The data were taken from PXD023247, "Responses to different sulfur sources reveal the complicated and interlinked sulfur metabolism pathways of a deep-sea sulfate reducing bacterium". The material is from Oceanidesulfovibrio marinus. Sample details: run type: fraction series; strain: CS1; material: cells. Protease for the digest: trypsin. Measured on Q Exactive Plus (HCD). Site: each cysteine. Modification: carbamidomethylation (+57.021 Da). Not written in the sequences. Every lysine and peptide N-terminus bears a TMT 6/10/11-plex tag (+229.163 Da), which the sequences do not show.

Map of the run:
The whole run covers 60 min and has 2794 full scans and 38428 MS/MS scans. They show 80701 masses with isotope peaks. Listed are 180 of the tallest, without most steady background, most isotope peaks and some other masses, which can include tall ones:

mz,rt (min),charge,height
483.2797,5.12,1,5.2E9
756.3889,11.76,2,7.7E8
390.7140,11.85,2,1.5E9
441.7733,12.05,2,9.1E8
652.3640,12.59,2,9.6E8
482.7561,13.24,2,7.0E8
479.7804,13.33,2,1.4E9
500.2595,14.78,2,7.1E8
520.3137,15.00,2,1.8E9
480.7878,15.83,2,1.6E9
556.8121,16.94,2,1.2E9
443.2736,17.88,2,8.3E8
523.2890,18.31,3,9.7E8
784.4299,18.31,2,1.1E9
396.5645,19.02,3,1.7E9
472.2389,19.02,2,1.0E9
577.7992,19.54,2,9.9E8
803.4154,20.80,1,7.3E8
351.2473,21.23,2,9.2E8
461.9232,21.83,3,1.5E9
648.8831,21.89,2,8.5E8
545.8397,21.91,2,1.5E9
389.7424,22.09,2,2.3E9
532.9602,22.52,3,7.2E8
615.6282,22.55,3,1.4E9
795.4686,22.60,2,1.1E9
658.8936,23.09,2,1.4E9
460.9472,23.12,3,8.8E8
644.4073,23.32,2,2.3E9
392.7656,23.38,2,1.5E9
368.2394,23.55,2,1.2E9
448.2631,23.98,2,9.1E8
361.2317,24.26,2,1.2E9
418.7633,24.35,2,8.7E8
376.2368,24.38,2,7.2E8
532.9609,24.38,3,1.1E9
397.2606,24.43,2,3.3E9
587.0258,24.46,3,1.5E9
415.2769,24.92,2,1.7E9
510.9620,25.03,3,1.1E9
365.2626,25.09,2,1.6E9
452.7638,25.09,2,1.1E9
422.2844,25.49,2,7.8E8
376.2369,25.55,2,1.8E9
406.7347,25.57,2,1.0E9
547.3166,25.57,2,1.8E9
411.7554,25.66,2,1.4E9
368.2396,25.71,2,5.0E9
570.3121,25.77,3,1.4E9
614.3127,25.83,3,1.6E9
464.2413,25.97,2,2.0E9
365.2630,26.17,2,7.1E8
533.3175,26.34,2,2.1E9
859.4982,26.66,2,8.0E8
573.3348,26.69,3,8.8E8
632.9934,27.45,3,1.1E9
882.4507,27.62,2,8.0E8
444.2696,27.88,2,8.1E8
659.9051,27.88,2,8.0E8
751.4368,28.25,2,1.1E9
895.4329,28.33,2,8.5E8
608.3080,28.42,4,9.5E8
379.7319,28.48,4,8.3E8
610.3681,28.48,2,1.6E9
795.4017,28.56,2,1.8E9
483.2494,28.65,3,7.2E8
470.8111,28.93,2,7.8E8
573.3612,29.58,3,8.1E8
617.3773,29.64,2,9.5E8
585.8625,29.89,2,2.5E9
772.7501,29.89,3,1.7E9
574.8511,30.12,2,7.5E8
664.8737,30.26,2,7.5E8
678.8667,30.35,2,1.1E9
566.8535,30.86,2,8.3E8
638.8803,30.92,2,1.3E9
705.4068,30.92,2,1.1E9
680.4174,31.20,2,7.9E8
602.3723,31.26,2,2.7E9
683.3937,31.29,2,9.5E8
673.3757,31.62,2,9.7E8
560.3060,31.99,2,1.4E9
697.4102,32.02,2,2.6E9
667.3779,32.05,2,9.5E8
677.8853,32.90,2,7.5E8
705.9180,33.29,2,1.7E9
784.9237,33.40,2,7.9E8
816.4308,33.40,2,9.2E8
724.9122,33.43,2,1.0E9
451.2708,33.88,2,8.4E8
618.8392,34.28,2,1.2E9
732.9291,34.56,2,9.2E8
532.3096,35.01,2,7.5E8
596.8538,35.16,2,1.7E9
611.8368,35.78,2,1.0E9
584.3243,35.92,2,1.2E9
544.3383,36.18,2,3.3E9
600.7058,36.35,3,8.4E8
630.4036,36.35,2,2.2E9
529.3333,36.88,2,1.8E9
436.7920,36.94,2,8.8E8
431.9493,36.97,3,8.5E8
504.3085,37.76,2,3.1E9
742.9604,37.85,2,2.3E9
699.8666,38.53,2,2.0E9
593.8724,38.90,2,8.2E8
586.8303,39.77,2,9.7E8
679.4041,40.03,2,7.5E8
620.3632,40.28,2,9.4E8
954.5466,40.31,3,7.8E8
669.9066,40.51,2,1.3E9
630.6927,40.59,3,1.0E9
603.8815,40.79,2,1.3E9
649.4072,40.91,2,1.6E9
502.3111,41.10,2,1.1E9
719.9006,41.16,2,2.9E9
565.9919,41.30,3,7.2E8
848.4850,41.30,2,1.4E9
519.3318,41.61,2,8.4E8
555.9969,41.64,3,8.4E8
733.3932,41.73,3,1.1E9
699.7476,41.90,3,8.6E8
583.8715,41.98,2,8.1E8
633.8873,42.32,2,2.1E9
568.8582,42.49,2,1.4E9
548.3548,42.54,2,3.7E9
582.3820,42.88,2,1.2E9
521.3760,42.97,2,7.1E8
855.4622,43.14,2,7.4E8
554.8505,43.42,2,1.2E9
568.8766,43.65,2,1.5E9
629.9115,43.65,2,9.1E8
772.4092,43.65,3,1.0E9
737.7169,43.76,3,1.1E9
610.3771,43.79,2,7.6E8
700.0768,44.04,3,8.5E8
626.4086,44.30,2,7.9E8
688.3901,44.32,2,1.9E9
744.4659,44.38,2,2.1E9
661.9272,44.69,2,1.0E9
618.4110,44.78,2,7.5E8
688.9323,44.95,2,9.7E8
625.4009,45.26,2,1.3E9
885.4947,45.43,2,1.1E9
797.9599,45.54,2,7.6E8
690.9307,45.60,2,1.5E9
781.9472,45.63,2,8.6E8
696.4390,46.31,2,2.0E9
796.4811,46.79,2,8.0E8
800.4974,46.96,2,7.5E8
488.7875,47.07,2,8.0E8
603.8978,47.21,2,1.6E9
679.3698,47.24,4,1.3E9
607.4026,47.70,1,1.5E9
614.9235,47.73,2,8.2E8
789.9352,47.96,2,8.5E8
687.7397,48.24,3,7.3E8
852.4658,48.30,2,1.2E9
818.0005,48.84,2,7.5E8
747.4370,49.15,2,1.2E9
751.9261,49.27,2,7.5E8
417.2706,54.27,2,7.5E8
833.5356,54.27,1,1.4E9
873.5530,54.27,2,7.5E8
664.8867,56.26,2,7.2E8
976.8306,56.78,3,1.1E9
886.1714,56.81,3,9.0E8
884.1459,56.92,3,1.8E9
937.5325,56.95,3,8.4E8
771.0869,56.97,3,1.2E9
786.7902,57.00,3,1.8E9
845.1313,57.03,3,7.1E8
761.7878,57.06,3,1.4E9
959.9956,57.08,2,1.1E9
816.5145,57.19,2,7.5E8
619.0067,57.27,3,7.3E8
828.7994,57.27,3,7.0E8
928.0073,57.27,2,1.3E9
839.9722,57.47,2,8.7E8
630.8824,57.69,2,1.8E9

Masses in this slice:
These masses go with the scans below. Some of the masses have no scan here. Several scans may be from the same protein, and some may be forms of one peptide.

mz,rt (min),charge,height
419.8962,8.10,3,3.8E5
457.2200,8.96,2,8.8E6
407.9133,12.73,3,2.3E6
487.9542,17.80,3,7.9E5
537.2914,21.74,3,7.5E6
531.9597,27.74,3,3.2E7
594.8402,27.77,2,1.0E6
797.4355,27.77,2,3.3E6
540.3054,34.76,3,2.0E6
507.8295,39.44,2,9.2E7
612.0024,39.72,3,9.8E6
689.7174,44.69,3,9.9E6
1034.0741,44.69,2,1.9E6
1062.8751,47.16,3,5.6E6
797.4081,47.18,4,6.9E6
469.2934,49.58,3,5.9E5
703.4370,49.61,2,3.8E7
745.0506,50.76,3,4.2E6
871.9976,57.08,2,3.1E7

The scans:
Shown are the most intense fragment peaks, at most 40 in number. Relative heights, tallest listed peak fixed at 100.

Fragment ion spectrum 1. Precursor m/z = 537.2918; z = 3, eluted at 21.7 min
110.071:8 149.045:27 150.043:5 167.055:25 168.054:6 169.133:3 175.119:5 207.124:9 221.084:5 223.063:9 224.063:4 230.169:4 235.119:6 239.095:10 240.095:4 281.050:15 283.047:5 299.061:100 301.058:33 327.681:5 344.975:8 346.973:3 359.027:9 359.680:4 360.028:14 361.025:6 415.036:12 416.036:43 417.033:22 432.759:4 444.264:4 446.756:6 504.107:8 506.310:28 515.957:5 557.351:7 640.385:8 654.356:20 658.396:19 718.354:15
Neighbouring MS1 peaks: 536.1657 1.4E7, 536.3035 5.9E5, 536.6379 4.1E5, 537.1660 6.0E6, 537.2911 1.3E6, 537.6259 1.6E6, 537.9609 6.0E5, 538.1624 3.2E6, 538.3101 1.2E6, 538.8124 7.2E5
Assigned peaks:
m/z 175.119: y1
m/z 718.354: y6
m/z 359.680: y6++
m/z 444.264: b2
m/z 557.351: b3
m/z 658.396: b4
m/z 446.756: b6++
m/z 654.356: y6-CH4SO
m/z 327.681: y6-CH4SO++
m/z 640.385: b4-H2O
m/z 515.957: prec-CH4SO+++
m/z 110.071: Imm-H
m/z 230.169: cleaved tag
Interpretation: DVLTPHPVEM(ox)AR (90%)

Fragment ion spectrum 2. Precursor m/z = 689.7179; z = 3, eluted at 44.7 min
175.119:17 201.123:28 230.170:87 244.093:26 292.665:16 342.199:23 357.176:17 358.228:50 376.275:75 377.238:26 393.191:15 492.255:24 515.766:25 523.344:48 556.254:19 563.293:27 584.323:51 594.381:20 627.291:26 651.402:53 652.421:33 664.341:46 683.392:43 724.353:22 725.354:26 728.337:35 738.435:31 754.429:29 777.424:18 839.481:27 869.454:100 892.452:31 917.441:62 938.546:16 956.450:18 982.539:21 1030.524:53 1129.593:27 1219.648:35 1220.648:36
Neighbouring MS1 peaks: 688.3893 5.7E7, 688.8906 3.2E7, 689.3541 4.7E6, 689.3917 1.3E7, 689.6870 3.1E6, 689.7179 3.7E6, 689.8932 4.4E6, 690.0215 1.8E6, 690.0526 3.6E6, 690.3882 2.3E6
Assigned peaks:
m/z 376.275: y1
m/z 523.344: y2
m/z 594.381: y3
m/z 651.402: y4
m/z 738.435: y5
m/z 839.481: y6
m/z 938.546: y7
m/z 917.441: b7
m/z 1030.524: b8
m/z 1129.593: b9
m/z 230.170: cleaved tag
Interpretation: EGLSEGDLVVTSGAFK (99%)
Likely interfering peptide: QPEVADLQDLTAYAM(ox)R, charge 3, m/z 689.35; its peaks: y1 175.119, y3 393.191, y4 556.254, b3 584.323, y5 627.291, b4 683.392, y6 728.337, b5 754.429, b6 869.454, y8 956.450, b7 982.539

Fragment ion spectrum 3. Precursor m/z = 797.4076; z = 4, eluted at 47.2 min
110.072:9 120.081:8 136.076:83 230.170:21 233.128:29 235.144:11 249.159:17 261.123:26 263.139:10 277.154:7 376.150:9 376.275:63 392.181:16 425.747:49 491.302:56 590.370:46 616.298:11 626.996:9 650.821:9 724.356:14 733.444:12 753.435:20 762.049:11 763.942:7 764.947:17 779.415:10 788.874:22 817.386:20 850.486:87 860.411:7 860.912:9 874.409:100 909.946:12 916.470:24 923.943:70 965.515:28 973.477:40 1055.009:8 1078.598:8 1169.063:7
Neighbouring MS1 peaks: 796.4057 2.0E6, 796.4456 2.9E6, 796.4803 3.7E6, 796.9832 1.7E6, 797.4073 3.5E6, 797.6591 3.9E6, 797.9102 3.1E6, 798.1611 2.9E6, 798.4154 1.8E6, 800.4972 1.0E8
Assigned peaks:
m/z 376.275: y1
m/z 491.302: y2
m/z 590.370: y3
m/z 753.435: y4
m/z 850.486: y5
m/z 425.747: y5++
m/z 965.515: y6
m/z 1078.598: y7
m/z 779.415: b5
m/z 916.470: b6
m/z 650.821: b10++
m/z 724.356: b11++
m/z 788.874: b12++
m/z 817.386: b13++
m/z 874.409: b14++
m/z 923.943: b15++
m/z 973.477: b16++
m/z 1055.009: b17++
m/z 1169.063: b19++
m/z 233.128: PY-CO internal
m/z 235.144: VY-CO internal
m/z 249.159: YI-CO internal
m/z 261.123: PY internal
m/z 263.139: VY internal
m/z 277.154: YI internal
m/z 376.150: DPY internal
m/z 392.181: YID internal
m/z 110.072: Imm-H
m/z 120.081: Imm-F
m/z 136.076: Imm-Y
m/z 230.170: cleaved tag
Interpretation: FTTEAHPGETFEGNVVYIDPYVDK (99%)

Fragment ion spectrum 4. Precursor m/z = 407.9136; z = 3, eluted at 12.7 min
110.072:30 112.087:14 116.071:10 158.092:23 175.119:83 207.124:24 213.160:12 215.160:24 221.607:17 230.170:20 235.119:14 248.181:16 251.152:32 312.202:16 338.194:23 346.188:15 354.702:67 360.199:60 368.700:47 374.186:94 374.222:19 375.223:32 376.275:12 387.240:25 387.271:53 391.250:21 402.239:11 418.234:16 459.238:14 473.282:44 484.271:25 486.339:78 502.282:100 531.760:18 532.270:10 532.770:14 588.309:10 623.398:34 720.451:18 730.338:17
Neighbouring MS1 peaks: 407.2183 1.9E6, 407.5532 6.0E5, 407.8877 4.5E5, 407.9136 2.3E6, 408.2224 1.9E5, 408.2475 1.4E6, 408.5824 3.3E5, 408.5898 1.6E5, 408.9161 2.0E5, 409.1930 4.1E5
Assigned peaks:
m/z 175.119: y1
m/z 387.271: y3
m/z 486.339: y4
m/z 623.398: y5
m/z 312.202: y5++
m/z 720.451: y6
m/z 374.222: b2
m/z 502.282: b3
m/z 368.700: b5++
m/z 418.234: b6++
m/z 158.092: y1-NH3
m/z 484.271: b3-H2O
m/z 402.239: prec-NH3+++
m/z 207.124: PH-CO internal
m/z 213.160: VI internal
m/z 235.119: PH internal
m/z 110.072: Imm-H
m/z 112.087: Imm-R-NH3
m/z 230.170: cleaved tag
Interpretation: GSQPHVIVR (99%)

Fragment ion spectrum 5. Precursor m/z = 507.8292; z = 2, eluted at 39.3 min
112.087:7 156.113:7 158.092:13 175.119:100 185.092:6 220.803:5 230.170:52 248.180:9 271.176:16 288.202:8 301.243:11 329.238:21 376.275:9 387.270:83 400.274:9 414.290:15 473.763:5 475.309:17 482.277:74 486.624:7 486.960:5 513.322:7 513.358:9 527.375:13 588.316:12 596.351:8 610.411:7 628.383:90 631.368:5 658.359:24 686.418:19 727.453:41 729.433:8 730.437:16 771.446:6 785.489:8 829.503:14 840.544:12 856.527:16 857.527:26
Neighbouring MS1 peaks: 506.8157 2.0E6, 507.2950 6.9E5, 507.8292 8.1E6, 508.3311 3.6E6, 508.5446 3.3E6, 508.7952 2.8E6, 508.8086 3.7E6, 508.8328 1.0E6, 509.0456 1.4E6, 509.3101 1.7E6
Assigned peaks:
m/z 175.119: y1
m/z 288.202: y2
m/z 387.270: y3
m/z 686.418: y6
m/z 329.238: b1
m/z 400.274: b2
m/z 513.358: b3
m/z 628.383: b4
m/z 727.453: b5
m/z 840.544: b6
m/z 158.092: y1-NH3
m/z 271.176: y2-NH3
m/z 301.243: a1
m/z 112.087: Imm-R-NH3
m/z 230.170: cleaved tag
Interpretation: VALDVLR (99%)

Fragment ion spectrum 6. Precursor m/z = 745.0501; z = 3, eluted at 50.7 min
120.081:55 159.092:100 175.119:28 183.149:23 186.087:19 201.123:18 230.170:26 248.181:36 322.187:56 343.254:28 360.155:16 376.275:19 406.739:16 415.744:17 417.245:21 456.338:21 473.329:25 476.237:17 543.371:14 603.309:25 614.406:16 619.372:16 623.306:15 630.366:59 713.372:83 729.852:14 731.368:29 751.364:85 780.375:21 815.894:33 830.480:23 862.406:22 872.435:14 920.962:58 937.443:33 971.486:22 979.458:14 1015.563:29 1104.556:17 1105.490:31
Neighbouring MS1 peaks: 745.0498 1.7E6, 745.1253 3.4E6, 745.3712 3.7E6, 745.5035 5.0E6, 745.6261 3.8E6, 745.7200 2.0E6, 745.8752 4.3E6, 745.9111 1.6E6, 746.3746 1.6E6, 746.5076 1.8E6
Assigned peaks:
m/z 175.119: y1
m/z 417.245: y3
m/z 603.309: y5
m/z 731.368: y6
m/z 862.406: y7
m/z 1105.490: y9
m/z 630.366: b4
m/z 830.480: b6
m/z 1015.563: b8
m/z 230.170: cleaved tag
Interpretation: TIADLSGQLDQMQADLER (98%)

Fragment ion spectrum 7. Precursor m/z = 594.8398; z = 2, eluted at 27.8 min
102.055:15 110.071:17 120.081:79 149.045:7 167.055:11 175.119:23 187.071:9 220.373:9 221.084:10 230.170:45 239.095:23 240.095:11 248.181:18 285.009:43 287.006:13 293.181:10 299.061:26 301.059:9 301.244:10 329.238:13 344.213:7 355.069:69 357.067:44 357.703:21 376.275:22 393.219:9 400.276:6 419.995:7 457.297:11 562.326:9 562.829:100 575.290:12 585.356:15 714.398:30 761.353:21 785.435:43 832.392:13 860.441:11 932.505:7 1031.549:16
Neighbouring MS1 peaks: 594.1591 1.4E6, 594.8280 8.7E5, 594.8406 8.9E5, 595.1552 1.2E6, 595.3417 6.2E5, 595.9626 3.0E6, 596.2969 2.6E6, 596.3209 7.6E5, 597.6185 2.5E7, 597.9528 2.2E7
Assigned peaks:
m/z 175.119: y1
m/z 860.441: y9
m/z 329.238: b1
m/z 400.276: b2
m/z 301.244: a1
m/z 230.170: cleaved tag
Interpretation: VAALGMGNAR (90%)

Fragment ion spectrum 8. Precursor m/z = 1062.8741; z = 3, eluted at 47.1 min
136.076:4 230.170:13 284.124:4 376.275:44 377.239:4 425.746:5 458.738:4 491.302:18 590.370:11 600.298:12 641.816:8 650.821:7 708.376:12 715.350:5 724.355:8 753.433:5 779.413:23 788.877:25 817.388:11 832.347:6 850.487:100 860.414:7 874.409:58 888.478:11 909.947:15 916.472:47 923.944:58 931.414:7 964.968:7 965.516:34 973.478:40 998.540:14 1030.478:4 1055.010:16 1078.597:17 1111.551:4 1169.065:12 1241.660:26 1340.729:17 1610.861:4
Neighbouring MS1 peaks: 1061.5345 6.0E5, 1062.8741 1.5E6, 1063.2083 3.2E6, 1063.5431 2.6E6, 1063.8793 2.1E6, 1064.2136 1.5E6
Same neutral mass as scan 3, at another charge and at about the same time. Shared peaks include scan 3's y1, y2, y3, y4, y5, y5++, y6 and y7.
Assigned peaks:
m/z 376.275: y1
m/z 491.302: y2
m/z 590.370: y3
m/z 753.433: y4
m/z 850.487: y5
m/z 425.746: y5++
m/z 965.516: y6
m/z 1078.597: y7
m/z 1241.660: y8
m/z 1340.729: y9
m/z 1610.861: y12
m/z 377.239: b1
m/z 708.376: b4
m/z 779.413: b5
m/z 916.472: b6
m/z 458.738: b6++
m/z 600.298: b9++
m/z 650.821: b10++
m/z 724.355: b11++
m/z 788.877: b12++
m/z 817.388: b13++
m/z 874.409: b14++
m/z 923.944: b15++
m/z 973.478: b16++
m/z 1055.010: b17++
m/z 1111.551: b18++
m/z 1169.065: b19++
m/z 641.816: b10-H2O++
m/z 715.350: b11-H2O++
m/z 964.968: b16-NH3++
m/z 888.478: a6
m/z 284.124: PGE internal
m/z 136.076: Imm-Y
m/z 230.170: cleaved tag
Interpretation: FTTEAHPGETFEGNVVYIDPYVDK (99%)

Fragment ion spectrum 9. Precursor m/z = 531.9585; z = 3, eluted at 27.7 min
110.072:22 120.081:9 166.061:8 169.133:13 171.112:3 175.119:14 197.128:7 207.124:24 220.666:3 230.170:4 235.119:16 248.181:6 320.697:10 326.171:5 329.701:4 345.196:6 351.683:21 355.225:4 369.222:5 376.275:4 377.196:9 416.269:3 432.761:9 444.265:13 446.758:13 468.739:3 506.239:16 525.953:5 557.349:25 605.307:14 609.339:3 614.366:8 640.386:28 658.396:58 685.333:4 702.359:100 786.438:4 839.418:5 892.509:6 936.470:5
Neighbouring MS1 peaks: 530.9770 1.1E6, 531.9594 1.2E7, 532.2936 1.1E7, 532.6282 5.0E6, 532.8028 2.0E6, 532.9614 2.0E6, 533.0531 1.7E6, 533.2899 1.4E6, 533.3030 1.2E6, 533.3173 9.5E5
Relative to scan 1, this peptide measures about 16.00 Da lighter. Shared peaks include that scan's b2, b3, b4, b6++ and y1. Moved by the same mass, divided by the ion's charge: that scan's y6 to 702.359, y6++ to 351.683.
Assigned peaks:
m/z 175.119: y1
m/z 377.196: y3
m/z 506.239: y4
m/z 605.307: y5
m/z 702.359: y6
m/z 351.683: y6++
m/z 839.418: y7
m/z 936.470: y8
m/z 468.739: y8++
m/z 345.196: b1
m/z 444.265: b2
m/z 557.349: b3
m/z 658.396: b4
m/z 892.509: b6
m/z 446.758: b6++
m/z 609.339: b9++
m/z 685.333: y6-NH3
m/z 640.386: b4-H2O
m/z 416.269: a2
m/z 525.953: prec-H2O+++
m/z 169.133: PV-CO internal
m/z 197.128: PV internal
m/z 207.124: PH-CO internal
m/z 235.119: PH internal
m/z 326.171: PVE internal
m/z 110.072: Imm-H
m/z 230.170: cleaved tag
Interpretation: DVLTPHPVEMAR (99%)

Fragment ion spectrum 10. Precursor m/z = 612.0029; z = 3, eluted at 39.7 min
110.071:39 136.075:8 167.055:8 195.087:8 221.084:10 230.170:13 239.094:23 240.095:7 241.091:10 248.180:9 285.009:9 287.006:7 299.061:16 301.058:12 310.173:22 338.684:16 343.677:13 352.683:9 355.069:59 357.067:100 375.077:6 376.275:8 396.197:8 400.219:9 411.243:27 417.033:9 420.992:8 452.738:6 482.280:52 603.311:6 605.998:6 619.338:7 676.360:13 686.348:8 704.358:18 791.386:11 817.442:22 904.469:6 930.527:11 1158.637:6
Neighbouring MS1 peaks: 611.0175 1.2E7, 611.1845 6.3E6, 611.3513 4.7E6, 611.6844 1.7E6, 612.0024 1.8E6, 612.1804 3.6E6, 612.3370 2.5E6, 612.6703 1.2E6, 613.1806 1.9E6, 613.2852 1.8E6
Assigned peaks: nothing assigned
Interpretation: unidentified

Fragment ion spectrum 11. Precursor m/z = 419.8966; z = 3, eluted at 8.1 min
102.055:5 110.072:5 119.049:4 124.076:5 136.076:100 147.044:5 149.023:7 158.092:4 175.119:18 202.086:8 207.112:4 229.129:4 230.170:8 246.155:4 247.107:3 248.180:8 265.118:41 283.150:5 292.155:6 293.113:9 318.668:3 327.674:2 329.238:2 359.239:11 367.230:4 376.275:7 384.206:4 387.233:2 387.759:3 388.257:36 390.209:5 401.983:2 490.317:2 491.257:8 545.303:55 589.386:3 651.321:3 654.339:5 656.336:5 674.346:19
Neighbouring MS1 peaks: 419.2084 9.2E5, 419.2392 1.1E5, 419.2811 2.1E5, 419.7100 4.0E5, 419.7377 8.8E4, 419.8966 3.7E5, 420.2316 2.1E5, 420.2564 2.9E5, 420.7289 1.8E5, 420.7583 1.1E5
Assigned peaks:
m/z 175.119: y1
m/z 390.209: y4
m/z 491.257: y5
m/z 367.230: b1
m/z 292.155: b3++
m/z 654.339: b4
m/z 327.674: b4++
m/z 158.092: y1-NH3
m/z 283.150: b3-H2O++
m/z 318.668: b4-H2O++
m/z 102.055: Imm-E
m/z 110.072: Imm-H
m/z 230.170: cleaved tag
Interpretation: HESALTGTGR (90%)

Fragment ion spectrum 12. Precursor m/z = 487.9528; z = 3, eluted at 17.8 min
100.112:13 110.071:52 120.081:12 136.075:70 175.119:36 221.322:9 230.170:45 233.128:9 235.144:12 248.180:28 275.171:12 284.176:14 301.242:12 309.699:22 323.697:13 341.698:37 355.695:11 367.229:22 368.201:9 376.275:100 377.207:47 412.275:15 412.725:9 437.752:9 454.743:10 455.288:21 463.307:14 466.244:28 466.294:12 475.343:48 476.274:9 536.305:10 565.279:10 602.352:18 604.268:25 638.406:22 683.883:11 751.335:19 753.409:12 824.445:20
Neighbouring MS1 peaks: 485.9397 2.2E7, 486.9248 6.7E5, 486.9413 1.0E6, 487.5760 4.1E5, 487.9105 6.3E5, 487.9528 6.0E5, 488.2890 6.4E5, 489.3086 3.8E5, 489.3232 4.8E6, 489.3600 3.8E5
Assigned peaks:
m/z 376.275: y1
m/z 475.343: y2
m/z 638.406: y3
m/z 367.229: b1
m/z 466.294: b2
m/z 284.176: b3++
m/z 753.409: b5
m/z 377.207: b5++
m/z 824.445: b6
m/z 412.725: b6++
m/z 275.171: b3-H2O++
m/z 368.201: b5-H2O++
m/z 110.071: Imm-H
m/z 136.075: Imm-Y
m/z 230.170: cleaved tag
Interpretation: HVTEGAYVK (99%)

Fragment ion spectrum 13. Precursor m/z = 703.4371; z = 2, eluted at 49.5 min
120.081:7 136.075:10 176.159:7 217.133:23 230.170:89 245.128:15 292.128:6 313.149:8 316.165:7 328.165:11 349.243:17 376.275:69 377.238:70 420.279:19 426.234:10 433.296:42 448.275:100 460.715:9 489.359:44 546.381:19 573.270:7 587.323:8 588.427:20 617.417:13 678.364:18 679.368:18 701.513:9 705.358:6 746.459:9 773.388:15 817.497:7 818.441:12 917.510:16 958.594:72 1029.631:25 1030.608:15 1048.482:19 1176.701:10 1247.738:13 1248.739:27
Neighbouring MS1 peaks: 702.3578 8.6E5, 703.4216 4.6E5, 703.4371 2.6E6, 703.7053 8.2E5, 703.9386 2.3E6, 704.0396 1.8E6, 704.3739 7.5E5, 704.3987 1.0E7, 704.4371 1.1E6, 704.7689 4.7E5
Assigned peaks:
m/z 376.275: y1
m/z 489.359: y2
m/z 588.427: y3
m/z 701.513: y4
m/z 958.594: y6
m/z 1029.631: y7
m/z 377.238: b1
m/z 448.275: b2
m/z 705.358: b4
m/z 818.441: b5
m/z 917.510: b6
m/z 349.243: a1
m/z 420.279: a2
m/z 120.081: Imm-F
m/z 230.170: cleaved tag
Interpretation: FAPCLVLK (99%)
Likely interfering peptide: EIDADM(ox)QPFAEALGK, charge 3, m/z 703.71; its peaks: y2 433.296, y3 546.381, b3 587.323, y4 617.417, y5 746.459, b5 773.388, y6 817.497, b7 1048.482

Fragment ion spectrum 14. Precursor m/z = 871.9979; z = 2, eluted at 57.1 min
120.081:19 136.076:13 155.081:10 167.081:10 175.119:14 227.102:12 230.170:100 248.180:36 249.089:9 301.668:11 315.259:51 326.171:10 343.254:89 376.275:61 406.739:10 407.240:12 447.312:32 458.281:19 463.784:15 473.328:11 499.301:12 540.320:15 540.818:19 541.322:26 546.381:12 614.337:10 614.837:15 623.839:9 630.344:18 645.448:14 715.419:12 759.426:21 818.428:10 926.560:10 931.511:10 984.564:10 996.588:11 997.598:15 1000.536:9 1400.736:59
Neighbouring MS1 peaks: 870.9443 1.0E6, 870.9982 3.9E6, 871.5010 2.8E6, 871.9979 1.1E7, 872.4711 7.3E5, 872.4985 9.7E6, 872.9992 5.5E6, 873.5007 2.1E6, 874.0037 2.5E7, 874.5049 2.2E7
Assigned peaks:
m/z 175.119: y1
m/z 984.564: y10
m/z 623.839: y12++
m/z 1400.736: y14
m/z 343.254: b1
m/z 759.426: b5
m/z 614.837: y12-H2O++
m/z 315.259: a1
m/z 120.081: Imm-F
m/z 230.170: cleaved tag
Interpretation: IPGFDALLLGPGMGR (90%)

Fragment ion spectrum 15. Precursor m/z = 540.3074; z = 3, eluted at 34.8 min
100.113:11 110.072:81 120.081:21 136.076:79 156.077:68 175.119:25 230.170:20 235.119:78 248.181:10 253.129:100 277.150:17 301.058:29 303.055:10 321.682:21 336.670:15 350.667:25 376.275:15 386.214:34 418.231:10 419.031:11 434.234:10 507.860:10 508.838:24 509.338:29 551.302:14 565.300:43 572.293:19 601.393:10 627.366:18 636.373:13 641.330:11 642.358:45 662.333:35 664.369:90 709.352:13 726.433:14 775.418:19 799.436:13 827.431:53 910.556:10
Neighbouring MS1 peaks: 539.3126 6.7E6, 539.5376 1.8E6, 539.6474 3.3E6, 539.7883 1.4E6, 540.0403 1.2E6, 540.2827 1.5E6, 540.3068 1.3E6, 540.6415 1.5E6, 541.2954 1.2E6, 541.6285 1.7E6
Assigned peaks:
m/z 175.119: y1
m/z 386.214: y4
m/z 572.293: y5
m/z 709.352: y6
m/z 627.366: b5
m/z 726.433: b6
m/z 910.556: b8
m/z 110.072: Imm-H
m/z 230.170: cleaved tag
Interpretation: GAPATVLAHWPGGR (90%)

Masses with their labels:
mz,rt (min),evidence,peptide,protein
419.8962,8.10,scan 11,HESALTGTGR,LamG domain-containing protein (A0ABX6NKG2)
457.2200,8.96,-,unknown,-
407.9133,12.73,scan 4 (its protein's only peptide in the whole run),GSQPHVIVR,"PTS system, mannose-specific IIC component (A0A6P1ZA46) (rests on one peptide)"
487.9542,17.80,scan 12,HVTEGAYVK,Efflux RND transporter periplasmic adaptor subunit (A0A6P1ZDY5)
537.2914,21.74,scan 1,DVLTPHPVEM(ox)AR,nnrE
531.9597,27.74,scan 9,DVLTPHPVEMAR,nnrE
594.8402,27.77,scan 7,VAALGMGNAR,LamG domain-containing protein (A0ABX6NKG2)
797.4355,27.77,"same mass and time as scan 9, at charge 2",DVLTPHPVEMAR,nnrE
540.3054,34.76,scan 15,GAPATVLAHWPGGR,LamG domain-containing protein (A0ABX6NKG2)
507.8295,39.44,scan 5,VALDVLR,nnrE
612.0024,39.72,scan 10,unknown,-
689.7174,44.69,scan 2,EGLSEGDLVVTSGAFK,Efflux RND transporter periplasmic adaptor subunit (A0A6P1ZDY5)
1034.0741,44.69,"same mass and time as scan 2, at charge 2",EGLSEGDLVVTSGAFK,Efflux RND transporter periplasmic adaptor subunit (A0A6P1ZDY5)
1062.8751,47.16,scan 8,FTTEAHPGETFEGNVVYIDPYVDK,Efflux RND transporter periplasmic adaptor subunit (A0A6P1ZDY5)
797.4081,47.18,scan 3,FTTEAHPGETFEGNVVYIDPYVDK,Efflux RND transporter periplasmic adaptor subunit (A0A6P1ZDY5)
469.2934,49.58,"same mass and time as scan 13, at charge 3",FAPCLVLK,nnrE
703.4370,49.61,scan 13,FAPCLVLK,nnrE
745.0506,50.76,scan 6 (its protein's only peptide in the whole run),TIADLSGQLDQMQADLER,OmpA-like domain-containing protein (A0ABX6NLI8) (rests on one peptide)
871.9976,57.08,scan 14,IPGFDALLLGPGMGR,nnrE

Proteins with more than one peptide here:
- Scans 1, 5, 9, 13 and 14: 4 peptides of Bifunctional NAD(P)H-hydrate repair enzyme (nnrE, A0ABX6NKW3). These scans cover residues 44-50, 353-367, 411-422 and 454-461 of its 574 residues.
- Scans 2, 3, 8 and 12: 3 peptides of Efflux RND transporter periplasmic adaptor subunit (DQK91_16955, A0A6P1ZDY5). These scans cover residues 258-266, 302-325 and 410-425 of its 917 residues.
- Scans 7, 11 and 15: 3 peptides of LamG domain-containing protein (E8L03_20020, A0ABX6NKG2). These scans cover residues 228-237, 318-327 and 597-610 of its 820 residues.